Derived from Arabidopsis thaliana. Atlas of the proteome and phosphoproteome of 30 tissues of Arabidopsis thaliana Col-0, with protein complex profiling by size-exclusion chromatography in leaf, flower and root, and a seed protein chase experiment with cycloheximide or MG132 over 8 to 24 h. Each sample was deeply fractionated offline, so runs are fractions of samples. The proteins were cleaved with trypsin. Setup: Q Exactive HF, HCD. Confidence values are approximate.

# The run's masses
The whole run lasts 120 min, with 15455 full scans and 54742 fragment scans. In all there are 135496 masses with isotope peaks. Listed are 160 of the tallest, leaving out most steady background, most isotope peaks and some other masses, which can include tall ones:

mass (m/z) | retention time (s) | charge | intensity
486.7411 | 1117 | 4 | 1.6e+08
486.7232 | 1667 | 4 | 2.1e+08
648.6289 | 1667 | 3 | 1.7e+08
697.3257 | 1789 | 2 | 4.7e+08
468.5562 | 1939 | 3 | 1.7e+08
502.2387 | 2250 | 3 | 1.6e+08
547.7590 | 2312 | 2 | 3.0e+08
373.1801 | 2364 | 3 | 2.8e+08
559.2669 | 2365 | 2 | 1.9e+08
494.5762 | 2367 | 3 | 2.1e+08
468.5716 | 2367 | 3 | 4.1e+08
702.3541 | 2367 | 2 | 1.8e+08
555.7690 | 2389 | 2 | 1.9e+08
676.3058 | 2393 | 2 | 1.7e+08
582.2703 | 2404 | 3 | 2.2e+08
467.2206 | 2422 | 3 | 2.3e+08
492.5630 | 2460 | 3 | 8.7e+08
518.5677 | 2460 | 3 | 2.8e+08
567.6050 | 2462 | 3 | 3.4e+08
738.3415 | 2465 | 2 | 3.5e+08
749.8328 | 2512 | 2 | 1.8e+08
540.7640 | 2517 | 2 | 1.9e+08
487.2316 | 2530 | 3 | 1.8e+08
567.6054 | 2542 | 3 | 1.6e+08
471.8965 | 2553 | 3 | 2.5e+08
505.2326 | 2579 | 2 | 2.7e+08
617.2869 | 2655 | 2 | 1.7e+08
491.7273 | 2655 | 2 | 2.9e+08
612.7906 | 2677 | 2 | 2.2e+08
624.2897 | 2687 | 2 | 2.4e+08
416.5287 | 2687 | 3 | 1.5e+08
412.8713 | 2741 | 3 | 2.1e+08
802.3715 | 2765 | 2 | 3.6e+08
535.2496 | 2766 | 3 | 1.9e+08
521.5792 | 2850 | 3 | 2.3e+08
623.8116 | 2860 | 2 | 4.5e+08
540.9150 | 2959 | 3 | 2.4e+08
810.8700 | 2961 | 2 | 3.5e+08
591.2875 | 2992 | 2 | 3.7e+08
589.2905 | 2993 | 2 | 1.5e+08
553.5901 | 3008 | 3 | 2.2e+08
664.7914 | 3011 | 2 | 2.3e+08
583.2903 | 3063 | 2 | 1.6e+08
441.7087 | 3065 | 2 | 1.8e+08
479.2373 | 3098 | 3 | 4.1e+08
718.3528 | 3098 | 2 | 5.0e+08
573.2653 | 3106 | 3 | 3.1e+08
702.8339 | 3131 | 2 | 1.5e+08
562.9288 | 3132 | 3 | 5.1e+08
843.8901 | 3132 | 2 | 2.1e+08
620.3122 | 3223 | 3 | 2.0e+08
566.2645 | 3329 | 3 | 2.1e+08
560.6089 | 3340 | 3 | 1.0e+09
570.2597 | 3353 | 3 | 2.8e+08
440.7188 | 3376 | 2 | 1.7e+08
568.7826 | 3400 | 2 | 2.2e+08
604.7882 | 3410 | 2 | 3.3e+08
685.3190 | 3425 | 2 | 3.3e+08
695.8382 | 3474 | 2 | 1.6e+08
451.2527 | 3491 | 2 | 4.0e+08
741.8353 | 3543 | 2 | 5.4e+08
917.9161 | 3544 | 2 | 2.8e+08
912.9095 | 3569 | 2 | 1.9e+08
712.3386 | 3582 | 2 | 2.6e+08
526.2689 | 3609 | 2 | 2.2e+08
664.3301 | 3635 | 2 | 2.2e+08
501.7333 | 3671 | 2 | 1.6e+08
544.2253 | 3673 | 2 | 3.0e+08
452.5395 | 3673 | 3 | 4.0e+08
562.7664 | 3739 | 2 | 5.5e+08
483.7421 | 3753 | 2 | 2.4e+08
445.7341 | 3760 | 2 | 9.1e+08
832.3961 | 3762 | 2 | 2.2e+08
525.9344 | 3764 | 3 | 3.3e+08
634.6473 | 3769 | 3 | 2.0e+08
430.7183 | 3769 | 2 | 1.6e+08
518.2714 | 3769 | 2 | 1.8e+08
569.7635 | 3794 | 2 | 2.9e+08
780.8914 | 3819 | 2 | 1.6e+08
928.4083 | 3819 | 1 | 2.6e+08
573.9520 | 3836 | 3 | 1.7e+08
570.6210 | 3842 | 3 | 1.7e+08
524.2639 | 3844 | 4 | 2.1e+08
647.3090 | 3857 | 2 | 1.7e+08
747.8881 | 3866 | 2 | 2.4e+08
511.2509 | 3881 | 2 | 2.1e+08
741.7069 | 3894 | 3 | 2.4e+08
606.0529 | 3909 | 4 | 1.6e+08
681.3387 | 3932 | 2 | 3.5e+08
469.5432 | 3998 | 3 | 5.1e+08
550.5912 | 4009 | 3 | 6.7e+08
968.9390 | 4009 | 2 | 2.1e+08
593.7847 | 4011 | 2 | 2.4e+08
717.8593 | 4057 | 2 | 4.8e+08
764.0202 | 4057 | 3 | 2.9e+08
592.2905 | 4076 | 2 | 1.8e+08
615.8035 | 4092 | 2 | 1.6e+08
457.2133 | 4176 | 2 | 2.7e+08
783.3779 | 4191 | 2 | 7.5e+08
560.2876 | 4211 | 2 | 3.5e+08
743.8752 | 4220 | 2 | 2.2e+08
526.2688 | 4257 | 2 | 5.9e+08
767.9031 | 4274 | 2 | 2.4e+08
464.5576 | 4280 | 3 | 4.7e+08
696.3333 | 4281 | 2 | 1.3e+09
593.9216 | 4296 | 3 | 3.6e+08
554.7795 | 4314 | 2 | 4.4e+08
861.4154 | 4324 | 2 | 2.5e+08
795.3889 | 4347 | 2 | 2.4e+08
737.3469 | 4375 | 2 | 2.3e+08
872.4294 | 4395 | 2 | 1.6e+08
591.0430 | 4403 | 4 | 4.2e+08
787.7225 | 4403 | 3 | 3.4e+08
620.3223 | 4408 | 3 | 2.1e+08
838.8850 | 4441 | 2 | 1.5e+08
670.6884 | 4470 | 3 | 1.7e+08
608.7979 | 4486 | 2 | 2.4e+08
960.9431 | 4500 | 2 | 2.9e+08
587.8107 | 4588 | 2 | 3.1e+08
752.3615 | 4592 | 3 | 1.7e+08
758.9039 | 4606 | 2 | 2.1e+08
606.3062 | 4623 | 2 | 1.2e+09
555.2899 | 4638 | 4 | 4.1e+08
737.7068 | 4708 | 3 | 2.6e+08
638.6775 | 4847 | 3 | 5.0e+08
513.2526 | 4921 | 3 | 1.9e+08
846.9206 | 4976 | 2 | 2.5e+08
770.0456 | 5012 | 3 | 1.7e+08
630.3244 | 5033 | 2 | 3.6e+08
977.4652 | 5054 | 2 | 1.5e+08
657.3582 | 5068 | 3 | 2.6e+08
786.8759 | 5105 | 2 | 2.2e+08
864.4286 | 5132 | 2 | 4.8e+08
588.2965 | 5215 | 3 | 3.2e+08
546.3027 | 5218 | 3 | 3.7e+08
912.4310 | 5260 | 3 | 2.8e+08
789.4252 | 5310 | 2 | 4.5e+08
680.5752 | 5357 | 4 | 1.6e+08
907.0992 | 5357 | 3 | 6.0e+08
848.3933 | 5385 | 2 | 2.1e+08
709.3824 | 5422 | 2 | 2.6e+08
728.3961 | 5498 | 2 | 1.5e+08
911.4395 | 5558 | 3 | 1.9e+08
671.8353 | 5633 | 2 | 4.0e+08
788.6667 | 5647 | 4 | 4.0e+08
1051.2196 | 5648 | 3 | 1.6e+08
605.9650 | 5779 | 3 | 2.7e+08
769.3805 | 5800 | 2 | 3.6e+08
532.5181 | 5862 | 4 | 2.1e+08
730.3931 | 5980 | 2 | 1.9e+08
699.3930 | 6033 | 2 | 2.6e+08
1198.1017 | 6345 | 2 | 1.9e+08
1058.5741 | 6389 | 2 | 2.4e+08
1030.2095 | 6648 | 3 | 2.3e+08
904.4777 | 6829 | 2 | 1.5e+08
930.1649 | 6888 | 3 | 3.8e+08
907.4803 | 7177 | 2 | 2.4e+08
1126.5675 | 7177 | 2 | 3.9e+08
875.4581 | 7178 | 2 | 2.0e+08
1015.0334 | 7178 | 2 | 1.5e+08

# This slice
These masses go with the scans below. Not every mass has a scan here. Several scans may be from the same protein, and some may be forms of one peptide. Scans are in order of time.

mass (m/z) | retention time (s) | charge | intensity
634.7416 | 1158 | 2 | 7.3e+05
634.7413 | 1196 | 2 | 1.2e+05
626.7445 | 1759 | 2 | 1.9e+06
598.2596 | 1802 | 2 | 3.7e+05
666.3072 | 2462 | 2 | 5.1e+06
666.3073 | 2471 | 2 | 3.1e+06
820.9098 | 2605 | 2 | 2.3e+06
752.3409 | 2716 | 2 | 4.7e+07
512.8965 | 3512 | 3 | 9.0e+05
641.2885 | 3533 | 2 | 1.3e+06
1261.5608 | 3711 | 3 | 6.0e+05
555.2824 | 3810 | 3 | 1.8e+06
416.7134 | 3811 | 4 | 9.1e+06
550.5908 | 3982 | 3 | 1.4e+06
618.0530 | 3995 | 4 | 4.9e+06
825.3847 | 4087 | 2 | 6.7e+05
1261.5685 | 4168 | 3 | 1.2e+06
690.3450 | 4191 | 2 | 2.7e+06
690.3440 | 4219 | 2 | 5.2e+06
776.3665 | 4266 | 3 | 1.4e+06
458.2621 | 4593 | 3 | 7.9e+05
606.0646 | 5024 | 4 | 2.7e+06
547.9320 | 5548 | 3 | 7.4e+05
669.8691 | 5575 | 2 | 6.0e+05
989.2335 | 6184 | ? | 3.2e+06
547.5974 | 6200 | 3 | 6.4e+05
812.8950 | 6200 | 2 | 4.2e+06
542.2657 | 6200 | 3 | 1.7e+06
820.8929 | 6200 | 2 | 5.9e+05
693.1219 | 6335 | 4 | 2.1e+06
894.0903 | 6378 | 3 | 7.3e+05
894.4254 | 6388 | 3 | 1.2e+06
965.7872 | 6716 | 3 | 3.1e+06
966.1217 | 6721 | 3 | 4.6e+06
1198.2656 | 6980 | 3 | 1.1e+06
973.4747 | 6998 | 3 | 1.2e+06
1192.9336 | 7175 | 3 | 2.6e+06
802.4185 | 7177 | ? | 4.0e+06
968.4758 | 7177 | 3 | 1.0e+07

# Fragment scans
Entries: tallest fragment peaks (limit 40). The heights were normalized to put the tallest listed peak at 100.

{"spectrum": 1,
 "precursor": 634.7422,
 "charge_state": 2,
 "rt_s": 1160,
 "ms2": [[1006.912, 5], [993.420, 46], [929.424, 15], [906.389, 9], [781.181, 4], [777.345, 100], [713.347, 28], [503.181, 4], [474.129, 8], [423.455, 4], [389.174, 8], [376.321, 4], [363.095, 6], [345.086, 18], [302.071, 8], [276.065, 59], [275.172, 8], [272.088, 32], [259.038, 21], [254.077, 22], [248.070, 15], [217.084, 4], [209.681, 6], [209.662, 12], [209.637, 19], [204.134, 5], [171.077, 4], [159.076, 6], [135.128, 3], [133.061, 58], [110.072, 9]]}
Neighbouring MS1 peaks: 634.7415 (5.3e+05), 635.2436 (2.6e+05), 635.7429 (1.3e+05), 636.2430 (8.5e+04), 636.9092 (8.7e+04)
Peak assignments: y2 (204.134); y3 (275.172); y7 (777.345); y7 2+ (389.174); y8 (906.389); y9 (993.420); b2 (276.065); b3 (363.095); y7-CH4SO (713.347); y9-CH4SO (929.424); b3-H2O (345.086); b4-H2O (474.129); a2 (248.070); int(SE) (217.084); int(EPM[Oxidation]E) (503.181)
Top hit: DC[Carbamidomethyl]SEPM[Oxidation]EEAGK
Assignment confidence: almost certain, 99%

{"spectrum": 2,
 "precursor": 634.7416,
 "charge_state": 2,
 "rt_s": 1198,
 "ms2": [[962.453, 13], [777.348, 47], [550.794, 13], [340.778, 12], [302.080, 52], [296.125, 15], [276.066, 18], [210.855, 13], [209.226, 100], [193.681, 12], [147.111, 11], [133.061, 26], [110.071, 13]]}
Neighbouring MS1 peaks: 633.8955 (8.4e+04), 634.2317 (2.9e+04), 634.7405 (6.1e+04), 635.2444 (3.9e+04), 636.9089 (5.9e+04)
Peak assignments: y1 (147.111); y7 (777.348); b2 (276.066)
Top hit: DC[Carbamidomethyl]SEPM[Oxidation]EEAGK
Assignment confidence: highly likely, 90%

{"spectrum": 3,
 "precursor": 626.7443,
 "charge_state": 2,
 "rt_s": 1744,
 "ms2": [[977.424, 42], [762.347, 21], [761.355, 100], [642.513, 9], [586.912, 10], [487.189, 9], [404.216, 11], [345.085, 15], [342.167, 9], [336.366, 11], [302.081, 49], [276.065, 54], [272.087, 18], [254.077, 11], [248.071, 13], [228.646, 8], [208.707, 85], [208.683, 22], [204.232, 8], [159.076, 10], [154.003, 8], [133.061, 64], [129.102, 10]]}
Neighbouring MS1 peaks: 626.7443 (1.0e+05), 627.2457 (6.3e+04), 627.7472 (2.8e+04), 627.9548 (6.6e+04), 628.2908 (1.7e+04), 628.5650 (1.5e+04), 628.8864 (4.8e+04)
Compared with scan 1, this peptide measures about 16.00 Da lighter. The peaks in common include that scan's b2. Moved by the same mass: scan 1's y7 to 761.355, y9 to 977.424.
Peak assignments: y4 (404.216); y7 (761.355); y9 (977.424); b2 (276.065); y1-H2O (129.102); b3-H2O (345.085); a2 (248.071); int(EPME) (487.189)
Top hit: DC[Carbamidomethyl]SEPMEEAGK
Assignment confidence: highly likely, 90%

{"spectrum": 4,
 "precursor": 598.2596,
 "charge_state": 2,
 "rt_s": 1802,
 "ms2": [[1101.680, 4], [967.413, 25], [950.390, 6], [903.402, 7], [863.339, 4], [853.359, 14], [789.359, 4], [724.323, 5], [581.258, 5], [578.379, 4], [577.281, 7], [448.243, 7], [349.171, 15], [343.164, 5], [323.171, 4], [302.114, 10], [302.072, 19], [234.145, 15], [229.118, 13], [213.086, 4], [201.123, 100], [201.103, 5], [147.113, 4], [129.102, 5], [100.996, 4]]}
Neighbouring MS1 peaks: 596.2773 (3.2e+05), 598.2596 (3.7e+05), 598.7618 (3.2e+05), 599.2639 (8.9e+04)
Peak assignments: y1 (147.113); y2 (234.145); y3 (349.171); y4 (448.243); y5 (577.281); y6 (724.323); y7 (853.359); y8 (967.413); b2 (229.118); b3 (343.164); y1-H2O (129.102); y7-CH4SO (789.359); y8-CH4SO (903.402); y8-NH3 (950.390); a2 (201.123)
Top hit: DINEM[Oxidation]EVDSK
Assignment confidence: almost certain, 99%

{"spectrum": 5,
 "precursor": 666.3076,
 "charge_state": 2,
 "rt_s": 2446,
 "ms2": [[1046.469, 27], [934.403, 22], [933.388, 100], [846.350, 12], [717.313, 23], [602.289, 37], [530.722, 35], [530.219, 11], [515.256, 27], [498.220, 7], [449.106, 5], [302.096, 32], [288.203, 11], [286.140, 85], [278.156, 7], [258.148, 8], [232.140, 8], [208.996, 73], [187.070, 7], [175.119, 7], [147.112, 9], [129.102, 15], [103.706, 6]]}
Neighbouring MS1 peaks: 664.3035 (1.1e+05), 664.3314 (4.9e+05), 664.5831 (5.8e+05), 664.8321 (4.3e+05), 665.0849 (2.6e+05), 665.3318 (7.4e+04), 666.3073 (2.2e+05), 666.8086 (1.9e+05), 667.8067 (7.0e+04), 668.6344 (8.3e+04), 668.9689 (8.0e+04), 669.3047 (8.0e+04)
Peak assignments: y1 (175.119); y2 (232.140); y5 (515.256); y6 (602.289); y7 (717.313); y8 (846.350); y9 (933.388); y10 (1046.469); b2 (187.070); b3 (286.140); a3 (258.148)
Top hit: ADVLSEDSPGEGR
Assignment confidence: almost certain, 99%

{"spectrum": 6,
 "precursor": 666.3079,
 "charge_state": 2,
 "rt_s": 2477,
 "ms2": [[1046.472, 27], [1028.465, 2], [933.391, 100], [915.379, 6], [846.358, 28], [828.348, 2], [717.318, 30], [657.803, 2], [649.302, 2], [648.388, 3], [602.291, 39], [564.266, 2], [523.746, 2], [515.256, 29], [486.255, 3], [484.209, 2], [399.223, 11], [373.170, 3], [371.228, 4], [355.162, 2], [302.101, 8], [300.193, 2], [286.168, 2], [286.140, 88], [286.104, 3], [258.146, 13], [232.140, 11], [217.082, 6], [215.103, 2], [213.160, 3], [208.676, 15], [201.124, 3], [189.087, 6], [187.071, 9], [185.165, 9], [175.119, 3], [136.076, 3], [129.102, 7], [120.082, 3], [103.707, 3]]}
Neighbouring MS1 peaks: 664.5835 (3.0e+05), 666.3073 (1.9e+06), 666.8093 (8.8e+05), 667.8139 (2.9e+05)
The same precursor as scan 5. The peaks in common include scan 5's y1, y2, y5, y6, y7, y8, y9 and y10.
Peak assignments: y1 (175.119); y2 (232.140); y5 (515.256); y6 (602.291); y7 (717.318); y8 (846.358); y9 (933.391); y10 (1046.472); y10 2+ (523.746); b2 (187.071); b3 (286.140); b4 (399.223); b5 (486.255); y8-H2O (828.348); y9-H2O (915.379); y10-H2O (1028.465); y11-H2O 2+ (564.266); a3 (258.146); a4 (371.228); parent-NH3 2+ (657.803); int(VL-CO) (185.165); int(SE-CO) (189.087); int(LS) (201.124); int(VL) (213.160); int(DV) (215.103); int(SE) (217.082); int(VLS) (300.193)
Top hit: ADVLSEDSPGEGR
Assignment confidence: almost certain, 99%

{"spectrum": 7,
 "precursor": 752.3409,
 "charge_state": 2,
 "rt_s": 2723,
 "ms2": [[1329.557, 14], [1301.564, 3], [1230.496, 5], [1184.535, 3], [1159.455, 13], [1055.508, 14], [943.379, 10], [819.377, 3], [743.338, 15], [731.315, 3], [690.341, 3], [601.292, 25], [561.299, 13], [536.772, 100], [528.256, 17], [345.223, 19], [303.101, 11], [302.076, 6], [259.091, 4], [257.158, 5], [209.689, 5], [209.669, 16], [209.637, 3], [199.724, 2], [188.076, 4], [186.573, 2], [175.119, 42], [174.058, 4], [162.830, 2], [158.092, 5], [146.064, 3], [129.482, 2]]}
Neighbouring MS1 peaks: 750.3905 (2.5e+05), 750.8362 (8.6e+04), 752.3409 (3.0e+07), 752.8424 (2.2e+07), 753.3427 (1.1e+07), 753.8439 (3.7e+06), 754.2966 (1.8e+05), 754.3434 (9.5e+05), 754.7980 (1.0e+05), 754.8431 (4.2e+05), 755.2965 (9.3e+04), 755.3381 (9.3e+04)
Peak assignments: y1 (175.119); y3 (345.223); y5 (561.299); y6 (690.341); y7 (819.377); y9 2+ (536.772); y10 2+ (601.292); b1 (174.058); b2 (303.101); b7 (943.379); b9 (1159.455); b10 (1230.496); b11 (1329.557); y1-NH3 (158.092); y2-NH3 (257.158); y9-NH3 (1055.508); y9-NH3 2+ (528.256); a1 (146.064); a11 (1301.564); parent-H2O 2+ (743.338); int(EE) (259.091)
Top hit: [Acetyl]-MEEPREESEAVR
Assignment confidence: almost certain, 99%

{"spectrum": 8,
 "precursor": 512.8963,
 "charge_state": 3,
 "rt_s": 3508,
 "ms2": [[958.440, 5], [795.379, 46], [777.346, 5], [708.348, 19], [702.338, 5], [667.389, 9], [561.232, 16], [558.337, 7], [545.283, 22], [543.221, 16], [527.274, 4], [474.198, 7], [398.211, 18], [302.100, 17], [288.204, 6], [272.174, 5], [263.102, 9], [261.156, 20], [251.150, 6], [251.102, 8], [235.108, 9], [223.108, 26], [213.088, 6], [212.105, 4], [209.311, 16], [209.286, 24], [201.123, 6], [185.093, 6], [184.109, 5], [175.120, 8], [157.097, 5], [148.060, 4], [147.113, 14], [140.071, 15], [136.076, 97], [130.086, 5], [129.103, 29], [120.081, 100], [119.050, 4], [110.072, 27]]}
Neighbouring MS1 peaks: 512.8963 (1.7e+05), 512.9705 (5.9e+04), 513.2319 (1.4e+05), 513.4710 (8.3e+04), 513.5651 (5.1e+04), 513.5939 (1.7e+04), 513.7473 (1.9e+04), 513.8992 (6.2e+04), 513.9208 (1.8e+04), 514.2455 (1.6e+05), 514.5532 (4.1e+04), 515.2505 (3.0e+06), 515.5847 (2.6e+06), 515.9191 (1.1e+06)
Peak assignments: y1 (147.113); y2 (261.156); y3 (398.211); y4 (545.283); y5 (708.348); y6 (795.379); y7 (958.440); y1-H2O (129.103); y1-NH3 (130.086); y4-H2O (527.274); b2-H2O (212.105); b2-NH3 (213.088); b4-H2O (474.198); b5-H2O (561.232); int(SY-CO) (223.108); int(FD-CO) (235.108); int(SY) (251.102); int(FD) (263.102); imm H (110.072); imm F (120.081); imm Y (136.076)
Top hit: QTFDSYSYFHNK
Assignment confidence: almost certain, 99%

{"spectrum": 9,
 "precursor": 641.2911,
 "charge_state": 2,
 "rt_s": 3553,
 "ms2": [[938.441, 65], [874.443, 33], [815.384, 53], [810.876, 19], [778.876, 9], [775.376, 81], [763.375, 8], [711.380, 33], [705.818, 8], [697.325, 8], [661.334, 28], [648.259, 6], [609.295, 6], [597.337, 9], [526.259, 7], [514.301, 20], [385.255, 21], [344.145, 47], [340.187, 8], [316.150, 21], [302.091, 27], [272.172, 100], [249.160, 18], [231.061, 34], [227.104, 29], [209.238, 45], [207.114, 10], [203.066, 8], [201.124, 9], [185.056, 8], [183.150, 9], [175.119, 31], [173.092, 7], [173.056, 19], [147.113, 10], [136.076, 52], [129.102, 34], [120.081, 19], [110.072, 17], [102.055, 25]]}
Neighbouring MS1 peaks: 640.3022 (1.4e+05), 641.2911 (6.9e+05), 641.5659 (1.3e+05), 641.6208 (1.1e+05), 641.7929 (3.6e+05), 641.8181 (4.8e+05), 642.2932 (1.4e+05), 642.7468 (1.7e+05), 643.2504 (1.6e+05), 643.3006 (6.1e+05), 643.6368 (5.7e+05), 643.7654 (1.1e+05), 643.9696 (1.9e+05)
Peak assignments: y1 (175.119); y2 (272.172); y3 (385.255); y4 (514.301); y5 (661.334); y6 (775.376); y7 (938.441); b2 (231.061); b3 (344.145); y5-CH4SO (597.337); y6-CH4SO (711.380); y7-CH4SO (874.443); a2 (203.066); a3 (316.150); parent-CH4SO 2+ (609.295); int(ELP) (340.187); imm E (102.055); imm Y (136.076)
Top hit: DDLYNM[Oxidation]ELPR
Assignment confidence: almost certain, 99%

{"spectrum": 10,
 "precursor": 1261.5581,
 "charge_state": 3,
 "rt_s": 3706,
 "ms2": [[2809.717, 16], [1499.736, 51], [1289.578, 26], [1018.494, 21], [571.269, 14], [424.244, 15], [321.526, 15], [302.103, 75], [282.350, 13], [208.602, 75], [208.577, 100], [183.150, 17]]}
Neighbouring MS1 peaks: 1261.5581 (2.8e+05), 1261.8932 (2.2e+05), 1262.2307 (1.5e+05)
Peak assignments: y9 (1018.494); y12 (1289.578); y14 (1499.736)
Top hit: VGSGSDNAC[Carbamidomethyl]NESAGASM[Oxidation]VQTQDVPIAEADNNESNVVK via the M+2 peak
Assignment confidence: about even, 50%

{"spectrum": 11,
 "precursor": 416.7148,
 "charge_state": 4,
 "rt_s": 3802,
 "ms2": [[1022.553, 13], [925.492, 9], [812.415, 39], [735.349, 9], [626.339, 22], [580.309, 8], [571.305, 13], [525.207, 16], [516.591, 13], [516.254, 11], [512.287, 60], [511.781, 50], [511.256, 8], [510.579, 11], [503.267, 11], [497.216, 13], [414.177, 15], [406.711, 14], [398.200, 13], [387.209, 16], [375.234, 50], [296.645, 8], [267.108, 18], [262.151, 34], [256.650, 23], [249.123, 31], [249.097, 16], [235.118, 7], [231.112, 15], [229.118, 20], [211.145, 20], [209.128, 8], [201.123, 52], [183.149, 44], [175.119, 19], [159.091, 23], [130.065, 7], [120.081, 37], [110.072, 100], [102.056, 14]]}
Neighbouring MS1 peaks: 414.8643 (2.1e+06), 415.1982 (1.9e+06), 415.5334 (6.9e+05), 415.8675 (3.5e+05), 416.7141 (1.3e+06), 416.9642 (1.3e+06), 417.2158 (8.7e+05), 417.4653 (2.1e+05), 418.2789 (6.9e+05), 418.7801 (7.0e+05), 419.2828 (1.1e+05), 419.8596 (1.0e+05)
Peak assignments: y1 (175.119); y2 (262.151); y3 (375.234); y4 2+ (256.650); y5 (626.339); y6 (812.415); y6 2+ (406.711); y7 (925.492); y8 (1022.553); y8 2+ (511.781); y9 2+ (580.309); y9 3+ (387.209); b2 (229.118); y6-NH3 2+ (398.200); y8-NH3 2+ (503.267); y9-H2O 2+ (571.305); a2 (201.123); int(PI-CO) (183.149); int(PI) (211.145); int(HP) (235.118); int(EH-H2O) (249.097); int(EH) (267.108); int(FEH) (414.177); imm E (102.056); imm H (110.072); imm F (120.081); imm W (159.091); y8 2+ M+1 (512.287)
Top hit: VEFEHPIWNHISR
Assignment confidence: almost certain, 99%

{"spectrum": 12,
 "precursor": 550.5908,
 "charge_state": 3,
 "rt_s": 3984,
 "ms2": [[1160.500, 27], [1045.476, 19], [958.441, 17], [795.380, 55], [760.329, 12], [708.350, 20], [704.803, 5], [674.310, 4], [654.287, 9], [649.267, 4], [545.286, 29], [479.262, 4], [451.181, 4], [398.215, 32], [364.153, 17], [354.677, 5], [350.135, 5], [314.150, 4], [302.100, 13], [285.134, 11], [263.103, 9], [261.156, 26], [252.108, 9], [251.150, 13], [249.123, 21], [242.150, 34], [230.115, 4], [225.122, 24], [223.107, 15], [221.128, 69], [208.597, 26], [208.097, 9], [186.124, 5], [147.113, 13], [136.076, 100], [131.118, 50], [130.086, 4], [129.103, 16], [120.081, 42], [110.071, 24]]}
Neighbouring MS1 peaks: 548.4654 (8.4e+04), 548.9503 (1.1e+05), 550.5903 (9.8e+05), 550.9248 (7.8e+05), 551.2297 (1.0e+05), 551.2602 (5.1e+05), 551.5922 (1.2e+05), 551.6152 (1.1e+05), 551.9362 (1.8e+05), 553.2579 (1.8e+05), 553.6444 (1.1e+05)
Compared with scan 8, the neutral mass is about 113.08 Da heavier. Shared peaks include that scan's y1, y2, y3, y4, y5, y6 and y7.
Peak assignments: y1 (147.113); y2 (261.156); y3 (398.215); y4 (545.286); y5 (708.350); y5 2+ (354.677); y6 (795.380); y7 (958.441); y8 (1045.476); y9 (1160.500); y10 2+ (654.287); b2 (242.150); y1-H2O (129.103); y1-NH3 (130.086); y12-NH3 2+ (760.329); b2-NH3 (225.122); b6-H2O (674.310); int(TF-CO) (221.128); int(QT) (230.115); int(TF) (249.123); int(HN) (252.108); int(FD) (263.103); int(FH) (285.134); int(FDS) (350.135); int(TFD) (364.153); int(TFDS) (451.181); imm H (110.071); imm F (120.081); imm Y (136.076)
Top hit: LQTFDSYSYFHNK
Assignment confidence: almost certain, 99%

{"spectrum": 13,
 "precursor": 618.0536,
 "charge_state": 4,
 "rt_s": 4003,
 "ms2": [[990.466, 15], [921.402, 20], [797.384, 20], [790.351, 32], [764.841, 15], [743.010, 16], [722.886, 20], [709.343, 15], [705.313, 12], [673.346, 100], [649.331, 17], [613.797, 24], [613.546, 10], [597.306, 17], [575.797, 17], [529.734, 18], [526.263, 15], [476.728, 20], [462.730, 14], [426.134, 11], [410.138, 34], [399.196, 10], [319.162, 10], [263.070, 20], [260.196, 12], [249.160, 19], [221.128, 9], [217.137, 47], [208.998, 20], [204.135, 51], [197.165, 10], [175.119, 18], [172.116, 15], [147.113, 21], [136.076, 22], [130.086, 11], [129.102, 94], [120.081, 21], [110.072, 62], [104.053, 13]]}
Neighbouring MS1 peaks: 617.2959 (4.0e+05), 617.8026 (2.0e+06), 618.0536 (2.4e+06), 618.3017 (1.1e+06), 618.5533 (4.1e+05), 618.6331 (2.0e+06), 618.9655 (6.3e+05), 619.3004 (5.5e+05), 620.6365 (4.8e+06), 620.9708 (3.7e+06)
Peak assignments: y1 (147.113); y2 (204.135); y3 (319.162); y8 (921.402); y9 2+ (529.734); y12 2+ (709.343); y20 3+ (743.010); b9 2+ (476.728); b10 2+ (526.263); b11 2+ (575.797); b12 2+ (649.331); y1-H2O (129.102); y1-NH3 (130.086); b8-H2O (797.384); b8-H2O 2+ (399.196); parent-NH3 4+ (613.546); imm M (104.053); imm H (110.072); imm F (120.081); parent-NH3 4+ M+1 (613.797)
Top hit: KLADESGNHVVFIHMDDQLDGK via the M+1 peak
Assignment confidence: almost certain, 99%

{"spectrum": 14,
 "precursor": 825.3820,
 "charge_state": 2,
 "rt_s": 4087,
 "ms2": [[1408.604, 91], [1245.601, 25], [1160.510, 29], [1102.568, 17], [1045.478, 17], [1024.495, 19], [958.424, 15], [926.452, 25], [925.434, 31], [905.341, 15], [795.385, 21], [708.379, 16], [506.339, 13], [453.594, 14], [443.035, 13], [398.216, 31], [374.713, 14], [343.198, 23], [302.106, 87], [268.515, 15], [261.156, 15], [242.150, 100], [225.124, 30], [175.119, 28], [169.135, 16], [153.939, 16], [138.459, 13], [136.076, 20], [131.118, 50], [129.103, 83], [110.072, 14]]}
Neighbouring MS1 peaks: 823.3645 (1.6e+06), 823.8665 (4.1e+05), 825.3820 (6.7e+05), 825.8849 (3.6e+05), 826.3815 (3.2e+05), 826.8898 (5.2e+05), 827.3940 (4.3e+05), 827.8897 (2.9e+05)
The same neutral mass as scan 12, at another charge, but 2 min later. The peaks in common include scan 12's b2, y2, y3, y6, y7, y8 and y9.
Peak assignments: y2 (261.156); y3 (398.216); y6 (795.385); y7 (958.424); y8 (1045.478); y9 (1160.510); y11 (1408.604); b2 (242.150); b3 (343.198); y1-H2O (129.103); b2-NH3 (225.124); imm H (110.072); imm Y (136.076)
Top hit: LQTFDSYSYFHNK
Assignment confidence: almost certain, 99%

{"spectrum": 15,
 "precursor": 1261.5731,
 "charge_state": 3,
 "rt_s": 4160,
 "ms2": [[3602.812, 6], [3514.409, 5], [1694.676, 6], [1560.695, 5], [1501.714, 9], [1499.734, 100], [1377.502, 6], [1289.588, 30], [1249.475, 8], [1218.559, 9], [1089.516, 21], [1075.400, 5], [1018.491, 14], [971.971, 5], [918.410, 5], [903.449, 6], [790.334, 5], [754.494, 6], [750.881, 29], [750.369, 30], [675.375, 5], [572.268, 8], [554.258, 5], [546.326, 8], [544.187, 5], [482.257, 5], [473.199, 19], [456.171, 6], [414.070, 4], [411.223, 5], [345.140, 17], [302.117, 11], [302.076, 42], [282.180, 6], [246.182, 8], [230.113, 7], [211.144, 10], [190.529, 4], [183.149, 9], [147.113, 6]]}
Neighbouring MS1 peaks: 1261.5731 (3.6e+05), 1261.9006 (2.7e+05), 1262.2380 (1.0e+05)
Peak assignments: y1 (147.113); y2 (246.182); y5 (546.326); y6 (675.375); y8 (903.449); y9 (1018.491); y10 (1089.516); y11 (1218.559); y12 (1289.588); y14 (1499.734); y14 2+ (750.369); y18 2+ (971.971); b13 (1249.475); int(PI-CO) (183.149); int(PI) (211.144); int(QT) (230.113); int(PIA) (282.180); int(TQD) (345.140); int(PIAE) (411.223); int(QTQD) (473.199); int(PIAEA) (482.257)
Top hit: VGSGSDNAC[Carbamidomethyl]NESAGASM[Oxidation]VQTQDVPIAEADNNESNVVK via the M+2 peak
Assignment confidence: highly likely, 85%

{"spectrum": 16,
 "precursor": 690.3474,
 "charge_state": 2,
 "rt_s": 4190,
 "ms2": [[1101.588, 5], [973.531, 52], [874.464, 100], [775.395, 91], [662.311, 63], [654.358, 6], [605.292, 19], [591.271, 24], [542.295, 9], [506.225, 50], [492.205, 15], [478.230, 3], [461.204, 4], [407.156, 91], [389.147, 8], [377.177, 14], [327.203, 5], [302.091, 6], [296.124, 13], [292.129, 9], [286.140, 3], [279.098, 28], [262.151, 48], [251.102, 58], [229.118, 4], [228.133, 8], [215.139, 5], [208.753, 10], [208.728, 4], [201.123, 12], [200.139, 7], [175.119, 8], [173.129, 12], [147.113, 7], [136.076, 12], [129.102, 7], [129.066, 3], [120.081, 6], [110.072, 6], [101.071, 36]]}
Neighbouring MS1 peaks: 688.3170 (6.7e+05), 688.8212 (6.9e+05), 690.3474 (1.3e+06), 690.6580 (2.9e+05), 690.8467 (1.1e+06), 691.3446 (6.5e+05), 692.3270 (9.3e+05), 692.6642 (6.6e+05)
Peak assignments: y1 (175.119); y2 (262.151); y3 (377.177); y4 (492.205); y5 (591.271); y6 (662.311); y7 (775.395); y8 (874.464); y9 (973.531); y10 (1101.588); b2 (279.098); b3 (407.156); b4 (506.225); b5 (605.292); y10-H2O 2+ (542.295); b3-H2O (389.147); a2 (251.102); a4 (478.230); int(QV-CO) (200.139); int(QV) (228.133); int(AVD) (286.140); int(YQ) (292.129); int(QVV) (327.203); imm Q (101.071); imm Y (136.076)
Top hit: DYQVVIAVDDSR
Assignment confidence: highly likely, 90%

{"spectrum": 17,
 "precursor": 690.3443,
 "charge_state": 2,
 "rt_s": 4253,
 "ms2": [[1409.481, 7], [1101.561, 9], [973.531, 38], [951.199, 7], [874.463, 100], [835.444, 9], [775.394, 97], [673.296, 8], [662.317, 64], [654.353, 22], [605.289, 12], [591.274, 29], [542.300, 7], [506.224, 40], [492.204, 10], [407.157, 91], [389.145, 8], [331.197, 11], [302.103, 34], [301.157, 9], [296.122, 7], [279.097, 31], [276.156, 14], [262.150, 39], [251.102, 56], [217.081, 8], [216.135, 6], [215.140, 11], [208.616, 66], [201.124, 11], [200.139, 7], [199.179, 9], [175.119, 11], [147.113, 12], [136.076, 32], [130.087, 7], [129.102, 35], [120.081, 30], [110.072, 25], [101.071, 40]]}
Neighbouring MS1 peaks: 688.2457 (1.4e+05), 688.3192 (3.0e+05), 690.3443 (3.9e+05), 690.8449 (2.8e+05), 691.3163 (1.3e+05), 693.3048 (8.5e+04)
The same precursor as scan 16. Recurring here: that scan's y1, y2, y4, y5, y6, y7, y8 and y9.
Peak assignments: y1 (175.119); y2 (262.150); y4 (492.204); y5 (591.274); y6 (662.317); y7 (775.394); y8 (874.463); y9 (973.531); b2 (279.097); b3 (407.157); b4 (506.224); b5 (605.289); y10-H2O 2+ (542.300); b3-H2O (389.145); a2 (251.102); imm Q (101.071); imm Y (136.076)
Top hit: DYQVVIAVDDSR
Assignment confidence: almost certain, 99%

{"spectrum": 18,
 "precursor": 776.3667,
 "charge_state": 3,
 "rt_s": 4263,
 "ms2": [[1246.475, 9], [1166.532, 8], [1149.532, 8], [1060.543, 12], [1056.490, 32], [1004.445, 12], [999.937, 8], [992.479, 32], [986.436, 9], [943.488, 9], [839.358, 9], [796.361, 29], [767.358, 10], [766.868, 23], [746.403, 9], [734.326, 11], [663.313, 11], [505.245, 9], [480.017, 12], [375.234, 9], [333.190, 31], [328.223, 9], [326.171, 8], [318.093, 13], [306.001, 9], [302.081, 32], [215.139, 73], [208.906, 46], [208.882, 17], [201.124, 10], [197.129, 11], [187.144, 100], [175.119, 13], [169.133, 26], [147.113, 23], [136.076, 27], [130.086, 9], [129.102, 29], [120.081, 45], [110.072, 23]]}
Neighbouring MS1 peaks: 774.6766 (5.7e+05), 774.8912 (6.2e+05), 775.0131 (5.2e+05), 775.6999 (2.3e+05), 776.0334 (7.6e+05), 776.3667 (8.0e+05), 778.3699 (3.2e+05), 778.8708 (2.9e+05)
Peak assignments: y1 (147.113); y2 (333.190); y4 (505.245); y6 (796.361); y8 (992.479); y10 (1166.532); y17 2+ (999.937); y18 2+ (1056.490); b2 (215.139); b3 (328.223); y1-H2O (129.102); y1-NH3 (130.086); y10-NH3 (1149.532); b2-H2O (197.129); a2 (187.144); imm H (110.072); imm Y (136.076)
Top hit: TLLM[Oxidation]GAEHQYSSPVYQGDWK via the M+1 peak
Assignment confidence: highly likely, 90%

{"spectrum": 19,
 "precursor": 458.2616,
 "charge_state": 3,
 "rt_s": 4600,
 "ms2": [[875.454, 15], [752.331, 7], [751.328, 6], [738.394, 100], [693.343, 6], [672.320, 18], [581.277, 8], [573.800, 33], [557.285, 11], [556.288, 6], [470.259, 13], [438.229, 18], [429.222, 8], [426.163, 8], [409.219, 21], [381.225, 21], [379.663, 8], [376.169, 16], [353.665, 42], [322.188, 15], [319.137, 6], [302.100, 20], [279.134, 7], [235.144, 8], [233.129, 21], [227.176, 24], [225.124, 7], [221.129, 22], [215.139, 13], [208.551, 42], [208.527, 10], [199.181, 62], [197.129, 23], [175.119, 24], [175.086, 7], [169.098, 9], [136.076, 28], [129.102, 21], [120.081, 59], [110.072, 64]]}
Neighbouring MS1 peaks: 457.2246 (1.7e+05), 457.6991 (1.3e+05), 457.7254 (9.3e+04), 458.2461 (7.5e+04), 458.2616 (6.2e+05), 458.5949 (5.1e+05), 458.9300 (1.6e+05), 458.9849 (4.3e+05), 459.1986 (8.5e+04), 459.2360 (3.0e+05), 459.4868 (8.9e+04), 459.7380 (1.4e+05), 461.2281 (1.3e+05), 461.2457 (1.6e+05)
Peak assignments: y1 (175.119); y6 (738.394); y7 (875.454); y7 2+ (438.229); b2 (227.176); a2 (199.181); int(LT-H2O) (197.129); int(LT) (215.139); int(TGLH) (409.219); imm H (110.072); imm F (120.081); imm Y (136.076)
Top hit: ILTGLHPYFGVR
Assignment confidence: highly likely, 90%

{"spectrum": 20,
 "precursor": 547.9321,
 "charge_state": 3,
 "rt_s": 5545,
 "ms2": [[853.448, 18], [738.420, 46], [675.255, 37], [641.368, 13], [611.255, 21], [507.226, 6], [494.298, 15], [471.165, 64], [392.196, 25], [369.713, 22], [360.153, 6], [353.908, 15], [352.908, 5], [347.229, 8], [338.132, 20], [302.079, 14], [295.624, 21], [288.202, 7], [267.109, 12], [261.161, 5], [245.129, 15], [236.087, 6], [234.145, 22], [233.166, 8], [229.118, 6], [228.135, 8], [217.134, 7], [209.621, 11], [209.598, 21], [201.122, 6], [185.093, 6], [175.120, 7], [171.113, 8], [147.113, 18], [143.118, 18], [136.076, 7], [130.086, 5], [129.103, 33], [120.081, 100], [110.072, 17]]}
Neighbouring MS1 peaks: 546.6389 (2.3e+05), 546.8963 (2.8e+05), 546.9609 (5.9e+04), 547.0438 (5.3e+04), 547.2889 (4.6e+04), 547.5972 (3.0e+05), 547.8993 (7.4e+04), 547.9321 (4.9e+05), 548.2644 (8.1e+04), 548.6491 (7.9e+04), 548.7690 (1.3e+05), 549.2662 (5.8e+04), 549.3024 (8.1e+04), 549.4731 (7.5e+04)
Peak assignments: y1 (147.113); y2 (234.145); y3 (347.229); y4 (494.298); y5 (641.368); y6 (738.420); y6 2+ (369.713); y7 (853.448); b2 (267.109); b4 (471.165); b4 2+ (236.087); b6 (675.255); b6 2+ (338.132); y1-H2O (129.103); y1-NH3 (130.086); b6-CH4SO (611.255); int(GI-CO) (143.118); int(GI) (171.113); int(IS) (201.122); int(PF-CO) (217.134); int(ID) (229.118); int(FI-CO) (233.166); int(PF) (245.129); int(FI) (261.161); int(DPF) (360.153); int(PFF) (392.196); int(DPFF) (507.226); imm H (110.072); imm F (120.081)
Top hit: HEGM[Oxidation]FGIDPFFISK via the M+1 peak
Assignment confidence: almost certain, 99%

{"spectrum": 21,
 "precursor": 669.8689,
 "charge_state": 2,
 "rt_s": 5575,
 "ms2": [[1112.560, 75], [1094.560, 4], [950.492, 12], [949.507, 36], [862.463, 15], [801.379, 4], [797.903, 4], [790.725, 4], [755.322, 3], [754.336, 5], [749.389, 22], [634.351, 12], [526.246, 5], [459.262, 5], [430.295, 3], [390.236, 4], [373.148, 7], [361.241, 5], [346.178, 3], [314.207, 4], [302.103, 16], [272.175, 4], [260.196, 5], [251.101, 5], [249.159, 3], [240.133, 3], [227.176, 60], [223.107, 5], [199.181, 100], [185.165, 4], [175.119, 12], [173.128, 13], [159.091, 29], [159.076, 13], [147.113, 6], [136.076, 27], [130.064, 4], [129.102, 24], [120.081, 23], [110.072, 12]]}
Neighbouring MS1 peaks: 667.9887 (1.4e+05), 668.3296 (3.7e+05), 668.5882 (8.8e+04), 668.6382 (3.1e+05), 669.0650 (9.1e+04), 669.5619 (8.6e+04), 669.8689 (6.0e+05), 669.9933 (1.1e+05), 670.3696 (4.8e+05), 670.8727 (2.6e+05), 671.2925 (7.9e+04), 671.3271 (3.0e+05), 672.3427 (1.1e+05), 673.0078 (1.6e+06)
Peak assignments: y1 (147.113); y2 (260.196); y3 (361.241); y5 (634.351); y6 (749.389); y7 (862.463); y8 (949.507); y9 (1112.560); b2 (227.176); b3 (390.236); y1-H2O (129.102); y9-H2O (1094.560); b4-H2O (459.262); a2 (199.181); int(YS-CO) (223.107); int(YS) (251.101); imm Y (136.076); imm W (159.091)
Top hit: IIYSIDSWTLK
Assignment confidence: almost certain, 99%

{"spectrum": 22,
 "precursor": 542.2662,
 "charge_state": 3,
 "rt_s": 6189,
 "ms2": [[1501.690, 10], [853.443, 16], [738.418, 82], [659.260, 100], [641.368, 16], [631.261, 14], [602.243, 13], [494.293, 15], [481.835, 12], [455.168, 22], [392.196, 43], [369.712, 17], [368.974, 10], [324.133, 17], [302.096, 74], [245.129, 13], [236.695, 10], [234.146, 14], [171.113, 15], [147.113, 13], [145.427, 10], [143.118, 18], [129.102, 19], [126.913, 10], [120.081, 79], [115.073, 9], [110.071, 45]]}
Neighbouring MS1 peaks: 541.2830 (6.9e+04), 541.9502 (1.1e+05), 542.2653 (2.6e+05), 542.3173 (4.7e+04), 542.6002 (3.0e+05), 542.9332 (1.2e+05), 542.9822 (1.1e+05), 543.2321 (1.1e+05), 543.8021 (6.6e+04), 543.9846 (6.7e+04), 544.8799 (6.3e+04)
Peak assignments: y1 (147.113); y2 (234.146); y4 (494.293); y5 (641.368); y6 (738.418); y6 2+ (369.712); y7 (853.443); b3 (324.133); b4 (455.168); b5 (602.243); b6 (659.260); y1-H2O (129.102); a6 (631.261); int(GI-CO) (143.118); int(GI) (171.113); int(PF) (245.129); int(PFF) (392.196); imm H (110.071); imm F (120.081)
Top hit: HEGMFGIDPFFISK
Assignment confidence: almost certain, 99%

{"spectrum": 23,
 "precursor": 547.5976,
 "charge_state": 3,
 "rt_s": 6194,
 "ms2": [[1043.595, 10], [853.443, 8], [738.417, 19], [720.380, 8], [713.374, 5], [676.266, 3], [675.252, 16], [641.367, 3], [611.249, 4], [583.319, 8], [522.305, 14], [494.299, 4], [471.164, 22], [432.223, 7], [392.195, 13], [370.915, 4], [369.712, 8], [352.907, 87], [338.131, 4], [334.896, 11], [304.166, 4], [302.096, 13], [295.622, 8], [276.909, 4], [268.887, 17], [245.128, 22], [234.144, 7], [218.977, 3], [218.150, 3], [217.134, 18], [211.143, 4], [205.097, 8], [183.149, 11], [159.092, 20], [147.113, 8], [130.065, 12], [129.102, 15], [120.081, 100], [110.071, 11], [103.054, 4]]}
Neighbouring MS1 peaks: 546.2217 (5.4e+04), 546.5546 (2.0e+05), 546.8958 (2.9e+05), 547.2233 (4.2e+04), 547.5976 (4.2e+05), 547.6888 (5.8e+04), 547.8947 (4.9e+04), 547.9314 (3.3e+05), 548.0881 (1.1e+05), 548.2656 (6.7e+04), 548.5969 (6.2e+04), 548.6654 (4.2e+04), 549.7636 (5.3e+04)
Relative to scan 22, the neutral mass is about 15.99 Da heavier. The peaks in common include that scan's y1, y2, y4, y5, y6, y6 2+ and y7. Moved by the same mass: that scan's b4 to 471.164, b6 to 675.252.
Peak assignments: y1 (147.113); y2 (234.144); y4 (494.299); y5 (641.367); y6 (738.417); y6 2+ (369.712); y7 (853.443); b4 (471.164); b6 (675.252); b6 2+ (338.131); y1-H2O (129.102); int(PFF) (392.195); imm H (110.071); imm F (120.081)
Top hit: HEGM[Oxidation]FGIDPFFISK
Assignment confidence: almost certain, 99%

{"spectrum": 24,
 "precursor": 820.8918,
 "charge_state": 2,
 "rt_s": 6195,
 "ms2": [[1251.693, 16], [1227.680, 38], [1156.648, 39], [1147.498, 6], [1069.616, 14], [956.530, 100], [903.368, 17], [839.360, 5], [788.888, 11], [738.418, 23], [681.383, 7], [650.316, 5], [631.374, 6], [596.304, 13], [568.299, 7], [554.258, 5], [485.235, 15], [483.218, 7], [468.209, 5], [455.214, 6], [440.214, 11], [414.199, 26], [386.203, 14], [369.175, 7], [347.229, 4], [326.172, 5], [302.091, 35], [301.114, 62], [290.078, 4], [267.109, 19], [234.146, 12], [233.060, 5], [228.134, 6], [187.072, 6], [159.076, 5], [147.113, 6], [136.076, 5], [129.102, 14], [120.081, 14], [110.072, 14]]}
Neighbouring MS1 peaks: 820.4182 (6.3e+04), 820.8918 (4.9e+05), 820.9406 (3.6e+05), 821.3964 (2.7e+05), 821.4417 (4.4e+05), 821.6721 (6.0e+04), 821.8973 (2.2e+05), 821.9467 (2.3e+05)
The same neutral mass as scan 23, in a different charge state and at about the same time. Recurring here: scan 23's y1, y2 and y6.
Peak assignments: y1 (147.113); y2 (234.146); y3 (347.229); y6 (738.418); b2 (267.109); b8 (903.368); b10 (1147.498); y1-H2O (129.102); imm H (110.072); imm F (120.081)
Top hit: HEGM[Oxidation]FGIDPFFISK
Assignment confidence: highly likely, 90%
Probably mixed in: DANLASIPVEELIEK, charge 2, m/z 820.94; its peaks: b2 (187.072); b3 (301.114); b4 (414.199); b5 (485.235); y8 (956.530); y9 (1069.616); y10 (1156.648); y11 (1227.680)

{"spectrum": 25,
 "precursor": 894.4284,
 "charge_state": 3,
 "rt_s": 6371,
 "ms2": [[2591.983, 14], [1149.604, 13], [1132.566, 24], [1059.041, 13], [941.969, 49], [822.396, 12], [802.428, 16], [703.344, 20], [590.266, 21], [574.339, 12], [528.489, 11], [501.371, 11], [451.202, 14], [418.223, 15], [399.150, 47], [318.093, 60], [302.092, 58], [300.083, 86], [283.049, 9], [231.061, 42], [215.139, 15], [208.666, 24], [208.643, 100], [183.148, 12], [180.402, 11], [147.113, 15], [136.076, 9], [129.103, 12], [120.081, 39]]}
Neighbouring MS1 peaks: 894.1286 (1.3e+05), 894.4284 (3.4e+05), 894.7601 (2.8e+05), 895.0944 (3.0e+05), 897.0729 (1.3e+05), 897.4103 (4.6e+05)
Peak assignments: y1 (147.113); y4 (574.339); y15 2+ (941.969); y17 2+ (1059.041); y18 2+ (1132.566); b2 (231.061); b3 (318.093); y1-H2O (129.103); b3-H2O (300.083); b4-H2O (399.150); int(NQHA) (451.202); imm F (120.081)
Top hit: DDSVFSFPQNQHAVFNC[Carbamidomethyl]LWLQK via the M+1 peak
Assignment confidence: highly likely, 90%

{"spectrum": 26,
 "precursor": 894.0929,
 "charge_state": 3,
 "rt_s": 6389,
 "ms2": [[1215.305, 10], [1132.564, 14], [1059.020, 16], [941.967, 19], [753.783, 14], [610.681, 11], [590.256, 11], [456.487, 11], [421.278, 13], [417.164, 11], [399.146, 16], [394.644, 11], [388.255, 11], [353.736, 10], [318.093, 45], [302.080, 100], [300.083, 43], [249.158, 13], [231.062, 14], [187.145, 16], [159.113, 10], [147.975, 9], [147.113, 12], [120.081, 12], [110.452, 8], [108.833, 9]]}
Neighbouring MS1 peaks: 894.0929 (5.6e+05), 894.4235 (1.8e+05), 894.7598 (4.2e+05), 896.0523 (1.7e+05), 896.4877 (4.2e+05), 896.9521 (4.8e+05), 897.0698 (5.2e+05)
Peak assignments: y1 (147.113); y3 (388.255); y15 2+ (941.967); y17 2+ (1059.020); y18 2+ (1132.564); b2 (231.062); b3 (318.093); b4 (417.164); b3-H2O (300.083); b4-H2O (399.146); imm F (120.081)
Top hit: DDSVFSFPQNQHAVFNC[Carbamidomethyl]LWLQK
Assignment confidence: highly likely, 90%

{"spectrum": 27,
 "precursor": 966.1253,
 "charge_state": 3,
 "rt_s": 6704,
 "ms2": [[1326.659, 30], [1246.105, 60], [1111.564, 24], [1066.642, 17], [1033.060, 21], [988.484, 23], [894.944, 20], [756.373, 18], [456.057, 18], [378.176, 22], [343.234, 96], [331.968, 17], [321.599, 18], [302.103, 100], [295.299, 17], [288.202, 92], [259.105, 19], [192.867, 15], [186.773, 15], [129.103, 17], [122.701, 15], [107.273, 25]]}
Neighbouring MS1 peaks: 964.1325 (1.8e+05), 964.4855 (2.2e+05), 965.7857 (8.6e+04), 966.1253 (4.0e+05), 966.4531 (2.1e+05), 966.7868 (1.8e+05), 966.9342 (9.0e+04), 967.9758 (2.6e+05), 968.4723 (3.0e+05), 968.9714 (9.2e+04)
Peak assignments: y3 (343.234); y10 (1111.564); y12 (1326.659); y16 2+ (894.944); b3 (259.105); y1-H2O (129.103); int(GDE) (302.103)
Top hit: GSNFGDETLSVESFVSQLHC[Carbamidomethyl]AATDPVK via the M+1 peak
Assignment confidence: about even, 60%

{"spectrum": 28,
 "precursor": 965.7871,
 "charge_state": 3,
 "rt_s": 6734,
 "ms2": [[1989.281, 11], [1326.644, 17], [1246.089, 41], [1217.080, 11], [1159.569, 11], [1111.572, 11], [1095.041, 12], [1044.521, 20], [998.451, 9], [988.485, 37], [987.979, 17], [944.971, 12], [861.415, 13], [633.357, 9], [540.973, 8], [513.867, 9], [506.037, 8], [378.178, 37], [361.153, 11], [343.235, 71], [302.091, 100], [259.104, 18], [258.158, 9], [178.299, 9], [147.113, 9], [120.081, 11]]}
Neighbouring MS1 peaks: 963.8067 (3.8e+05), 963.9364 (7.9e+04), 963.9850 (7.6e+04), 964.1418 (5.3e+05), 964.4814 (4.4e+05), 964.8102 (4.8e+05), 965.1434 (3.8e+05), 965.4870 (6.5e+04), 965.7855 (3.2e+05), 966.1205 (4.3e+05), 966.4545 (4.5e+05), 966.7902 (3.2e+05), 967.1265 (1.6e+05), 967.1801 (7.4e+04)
Peak assignments: y1 (147.113); y3 (343.235); y8 (861.415); y12 (1326.644); y18 2+ (987.979); y19 2+ (1044.521); y20 2+ (1095.041); y21 2+ (1159.569); y22 2+ (1217.080); b3 (259.104); imm F (120.081); y18 2+ M+1 (988.485)
Top hit: GSNFGDETLSVESFVSQLHC[Carbamidomethyl]AATDPVK
Assignment confidence: highly likely, 90%

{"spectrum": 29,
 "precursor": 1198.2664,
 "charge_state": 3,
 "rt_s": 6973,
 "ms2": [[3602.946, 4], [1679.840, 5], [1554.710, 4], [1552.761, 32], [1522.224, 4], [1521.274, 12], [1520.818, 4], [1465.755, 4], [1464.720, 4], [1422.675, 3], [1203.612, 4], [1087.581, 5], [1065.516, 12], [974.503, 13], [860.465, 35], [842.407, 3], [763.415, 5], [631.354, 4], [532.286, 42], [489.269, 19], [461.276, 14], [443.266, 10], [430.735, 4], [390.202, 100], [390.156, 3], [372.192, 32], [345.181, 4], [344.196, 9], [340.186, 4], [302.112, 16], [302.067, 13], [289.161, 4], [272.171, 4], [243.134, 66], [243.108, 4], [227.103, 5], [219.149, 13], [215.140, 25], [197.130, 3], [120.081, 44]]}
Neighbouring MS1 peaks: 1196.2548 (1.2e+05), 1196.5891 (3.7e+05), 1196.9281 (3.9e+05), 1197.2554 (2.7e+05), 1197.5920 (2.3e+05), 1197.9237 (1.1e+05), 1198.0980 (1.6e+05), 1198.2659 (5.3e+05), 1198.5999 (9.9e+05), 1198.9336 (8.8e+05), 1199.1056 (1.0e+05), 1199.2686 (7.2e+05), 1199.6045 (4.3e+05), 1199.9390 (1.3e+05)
Peak assignments: y3 (289.161); y7 (763.415); y8 (860.465); y8 2+ (430.735); y9 (974.503); y11 (1203.612); y28 2+ (1552.761); b2 (243.134); b3 (390.202); b4 (489.269); b3-H2O (372.192); a2 (215.140); a4 (461.276); int(VP) (197.130); int(PE) (227.103); int(QN) (243.108); int(PEL) (340.186); int(FVP) (344.196); imm F (120.081)
Top hit: ELFVPELSETISAHPNFM[Oxidation]LFATQNPPTLYGGR
Assignment confidence: highly likely, 90%

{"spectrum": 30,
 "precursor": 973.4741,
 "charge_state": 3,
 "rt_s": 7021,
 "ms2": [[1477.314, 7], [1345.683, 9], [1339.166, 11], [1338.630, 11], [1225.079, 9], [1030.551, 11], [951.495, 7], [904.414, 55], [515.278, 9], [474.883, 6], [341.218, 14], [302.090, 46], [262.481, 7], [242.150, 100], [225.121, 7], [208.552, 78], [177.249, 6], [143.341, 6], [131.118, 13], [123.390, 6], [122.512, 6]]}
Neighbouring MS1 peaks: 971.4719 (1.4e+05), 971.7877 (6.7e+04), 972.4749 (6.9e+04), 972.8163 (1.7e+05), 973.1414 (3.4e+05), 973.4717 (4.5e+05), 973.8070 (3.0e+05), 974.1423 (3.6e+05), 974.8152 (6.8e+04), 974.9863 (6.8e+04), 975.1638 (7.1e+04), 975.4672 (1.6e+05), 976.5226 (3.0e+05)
Peak assignments: y8 (904.414); y13 (1345.683); y22 2+ (1225.079); y24 2+ (1338.630); b2 (242.150); b3 (341.218); b2-NH3 (225.121)
Top hit: LQVQSFDEEVM[Oxidation]HIAGSLLPENTGC[Carbamidomethyl]VK via the M+1 peak
Assignment confidence: about even, 60%

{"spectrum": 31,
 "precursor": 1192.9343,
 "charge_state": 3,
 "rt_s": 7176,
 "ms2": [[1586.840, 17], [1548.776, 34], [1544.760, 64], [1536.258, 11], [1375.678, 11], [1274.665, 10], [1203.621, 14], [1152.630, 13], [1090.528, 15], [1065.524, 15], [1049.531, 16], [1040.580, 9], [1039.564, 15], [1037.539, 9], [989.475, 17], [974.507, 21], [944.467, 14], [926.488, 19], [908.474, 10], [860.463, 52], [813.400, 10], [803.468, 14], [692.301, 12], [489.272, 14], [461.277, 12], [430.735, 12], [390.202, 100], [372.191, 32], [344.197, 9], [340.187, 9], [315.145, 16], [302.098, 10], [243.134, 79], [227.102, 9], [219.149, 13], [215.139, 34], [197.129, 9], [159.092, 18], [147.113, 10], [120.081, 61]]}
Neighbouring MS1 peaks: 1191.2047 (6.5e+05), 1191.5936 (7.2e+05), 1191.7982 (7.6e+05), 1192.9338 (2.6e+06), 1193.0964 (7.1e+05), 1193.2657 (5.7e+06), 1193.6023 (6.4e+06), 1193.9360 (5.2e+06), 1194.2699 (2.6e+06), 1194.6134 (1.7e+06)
Against scan 29, the neutral mass is about 16.00 Da lighter. Shared peaks include that scan's b2, b3, b4, y8, y8 2+, y9 and y11. Shifted by that mass, divided by the ion's charge: that scan's y28 2+ to 1544.760.
Peak assignments: y8 (860.463); y8 2+ (430.735); y9 (974.507); y11 (1203.621); y28 2+ (1544.760); b2 (243.134); b3 (390.202); b4 (489.272); y28-NH3 2+ (1536.258); b3-H2O (372.191); a2 (215.139); a4 (461.277); int(VP) (197.129); int(PE) (227.102); int(PEL) (340.187); int(FVP) (344.197); imm F (120.081)
Top hit: ELFVPELSETISAHPNFMLFATQNPPTLYGGR
Assignment confidence: about even, 60%

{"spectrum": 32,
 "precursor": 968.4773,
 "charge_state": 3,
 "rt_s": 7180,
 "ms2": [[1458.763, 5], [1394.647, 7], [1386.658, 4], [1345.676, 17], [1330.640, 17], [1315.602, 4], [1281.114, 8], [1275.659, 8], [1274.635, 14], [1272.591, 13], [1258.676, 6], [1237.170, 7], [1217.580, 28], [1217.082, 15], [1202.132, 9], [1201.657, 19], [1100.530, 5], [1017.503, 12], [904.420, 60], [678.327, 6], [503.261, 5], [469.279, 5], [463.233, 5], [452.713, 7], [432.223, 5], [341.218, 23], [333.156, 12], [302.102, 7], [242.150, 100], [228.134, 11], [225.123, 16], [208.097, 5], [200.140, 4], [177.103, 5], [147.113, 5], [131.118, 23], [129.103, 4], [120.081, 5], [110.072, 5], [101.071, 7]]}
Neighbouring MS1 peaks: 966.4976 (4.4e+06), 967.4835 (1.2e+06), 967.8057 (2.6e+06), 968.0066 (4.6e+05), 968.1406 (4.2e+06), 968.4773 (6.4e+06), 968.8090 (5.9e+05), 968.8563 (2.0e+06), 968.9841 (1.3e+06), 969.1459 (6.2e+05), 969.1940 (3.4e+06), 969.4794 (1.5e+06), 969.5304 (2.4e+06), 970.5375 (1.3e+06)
Peak assignments: y1 (147.113); y4 (463.233); y6 (678.327); y8 (904.420); y8 2+ (452.713); y9 (1017.503); y12 (1274.635); y13 (1345.676); y14 (1458.763); y22 2+ (1217.082); y23 2+ (1281.114); y24 2+ (1330.640); b2 (242.150); b3 (341.218); b4 (469.279); y1-H2O (129.103); y23-NH3 2+ (1272.591); b2-NH3 (225.123); int(QV-CO) (200.140); int(QV) (228.134); imm Q (101.071); imm H (110.072); imm F (120.081); y22 2+ M+1 (1217.580)
Top hit: LQVQSFDEEVMHIAGSLLPENTGC[Carbamidomethyl]VK via the M+2 peak
Assignment confidence: highly likely, 90%

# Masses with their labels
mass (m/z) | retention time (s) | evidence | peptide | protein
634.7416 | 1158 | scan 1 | DC[Carbamidomethyl]SEPM[Oxidation]EEAGK | Dentin sialophosphoprotein-like protein (Q9M1S4)
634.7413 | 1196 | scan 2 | DC[Carbamidomethyl]SEPM[Oxidation]EEAGK | Dentin sialophosphoprotein-like protein (Q9M1S4)
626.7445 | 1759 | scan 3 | DC[Carbamidomethyl]SEPMEEAGK | Dentin sialophosphoprotein-like protein (Q9M1S4)
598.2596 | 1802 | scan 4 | DINEM[Oxidation]EVDSK | Dentin sialophosphoprotein-like protein (Q9M1S4)
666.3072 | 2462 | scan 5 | ADVLSEDSPGEGR | Dentin sialophosphoprotein-like protein (Q9M1S4)
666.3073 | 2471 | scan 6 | ADVLSEDSPGEGR | Dentin sialophosphoprotein-like protein (Q9M1S4)
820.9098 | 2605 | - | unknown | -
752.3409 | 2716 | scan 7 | [Acetyl]-MEEPREESEAVR | Dentin sialophosphoprotein-like protein (Q9M1S4)
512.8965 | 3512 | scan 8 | QTFDSYSYFHNK | PGIP1
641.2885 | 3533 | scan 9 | DDLYNM[Oxidation]ELPR | MDN1
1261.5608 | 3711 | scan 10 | VGSGSDNAC[Carbamidomethyl]NESAGASM[Oxidation]VQTQDVPIAEADNNESNVVK via the M+2 peak (uncertain) | Dentin sialophosphoprotein-like protein (Q9M1S4), if the peptide is right
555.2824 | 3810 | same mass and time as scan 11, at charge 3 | VEFEHPIWNHISR | MDN1
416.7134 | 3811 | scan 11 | VEFEHPIWNHISR | MDN1
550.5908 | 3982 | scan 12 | LQTFDSYSYFHNK | PGIP1
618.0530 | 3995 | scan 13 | KLADESGNHVVFIHMDDQLDGK via the M+1 peak | MDN1
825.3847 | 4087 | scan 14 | LQTFDSYSYFHNK | PGIP1
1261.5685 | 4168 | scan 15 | VGSGSDNAC[Carbamidomethyl]NESAGASM[Oxidation]VQTQDVPIAEADNNESNVVK via the M+2 peak | Dentin sialophosphoprotein-like protein (Q9M1S4)
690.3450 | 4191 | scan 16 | DYQVVIAVDDSR | MDN1
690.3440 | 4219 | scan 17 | DYQVVIAVDDSR | MDN1
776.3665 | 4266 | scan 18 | TLLM[Oxidation]GAEHQYSSPVYQGDWK via the M+1 peak | MDN1
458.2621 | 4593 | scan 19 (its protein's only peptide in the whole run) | ILTGLHPYFGVR | DNA-directed RNA polymerase subunit (Q8H1F8) (rests on one peptide)
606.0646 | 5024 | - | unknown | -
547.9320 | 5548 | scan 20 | HEGM[Oxidation]FGIDPFFISK via the M+1 peak | MDN1
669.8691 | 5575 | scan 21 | IIYSIDSWTLK | MDN1
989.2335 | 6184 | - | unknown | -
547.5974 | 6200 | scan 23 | HEGM[Oxidation]FGIDPFFISK | MDN1
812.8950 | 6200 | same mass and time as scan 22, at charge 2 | HEGMFGIDPFFISK | MDN1
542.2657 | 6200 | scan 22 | HEGMFGIDPFFISK | MDN1
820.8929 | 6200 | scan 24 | HEGM[Oxidation]FGIDPFFISK | MDN1
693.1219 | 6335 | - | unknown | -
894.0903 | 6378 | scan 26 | DDSVFSFPQNQHAVFNC[Carbamidomethyl]LWLQK | MDN1
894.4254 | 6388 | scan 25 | DDSVFSFPQNQHAVFNC[Carbamidomethyl]LWLQK via the M+1 peak | MDN1
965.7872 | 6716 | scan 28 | GSNFGDETLSVESFVSQLHC[Carbamidomethyl]AATDPVK | Dentin sialophosphoprotein-like protein (Q9M1S4)
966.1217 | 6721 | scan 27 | GSNFGDETLSVESFVSQLHC[Carbamidomethyl]AATDPVK via the M+1 peak (uncertain) | Dentin sialophosphoprotein-like protein (Q9M1S4), if the peptide is right
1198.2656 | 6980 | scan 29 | ELFVPELSETISAHPNFM[Oxidation]LFATQNPPTLYGGR | MDN1
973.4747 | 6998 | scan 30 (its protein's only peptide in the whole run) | LQVQSFDEEVM[Oxidation]HIAGSLLPENTGC[Carbamidomethyl]VK via the M+1 peak (uncertain) | DNA-directed RNA polymerase subunit (Q8H1F8), if the peptide is right (rests on one peptide)
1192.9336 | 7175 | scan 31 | ELFVPELSETISAHPNFMLFATQNPPTLYGGR (uncertain) | MDN1, if the peptide is right
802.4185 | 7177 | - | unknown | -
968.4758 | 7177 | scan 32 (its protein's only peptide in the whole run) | LQVQSFDEEVMHIAGSLLPENTGC[Carbamidomethyl]VK via the M+2 peak | DNA-directed RNA polymerase subunit (Q8H1F8) (rests on one peptide)

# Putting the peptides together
- Scans 1, 2, 3, 4, 5, 6, 7, 15 and 28: 6 peptides of Dentin sialophosphoprotein-like protein (T5N23_120, Q9M1S4). These scans cover residues 1-23, 178-187, 247-283, 491-503 and 541-567 of its 792 residues. Scans 10 and 27 may belong here too.
- Scans 8, 12 and 14: 2 peptides of Polygalacturonase inhibitor 1 (PGIP1, Q9M5J9). These scans cover residues 307-319 of its 330 residues.
- Scans 9, 11, 13, 16, 17, 18, 20, 21, 22, 23, 24, 25, 26 and 29: 9 peptides of Midasin (MDN1, A0A1P8AUY4). These scans cover residues 372-393, 1168-1199, 1324-1333, 1735-1748, 2536-2546, 2621-2633, 4025-4044, 4229-4250 and 5184-5195 of its 5400 residues. Scan 31 may belong here too.
- Scans 19 and 32: 2 peptides of DNA-directed RNA polymerase subunit (At1g75670, Q8H1F8). These scans cover residues 60-71 and 149-174 of its 196 residues. Scan 30 may belong here too.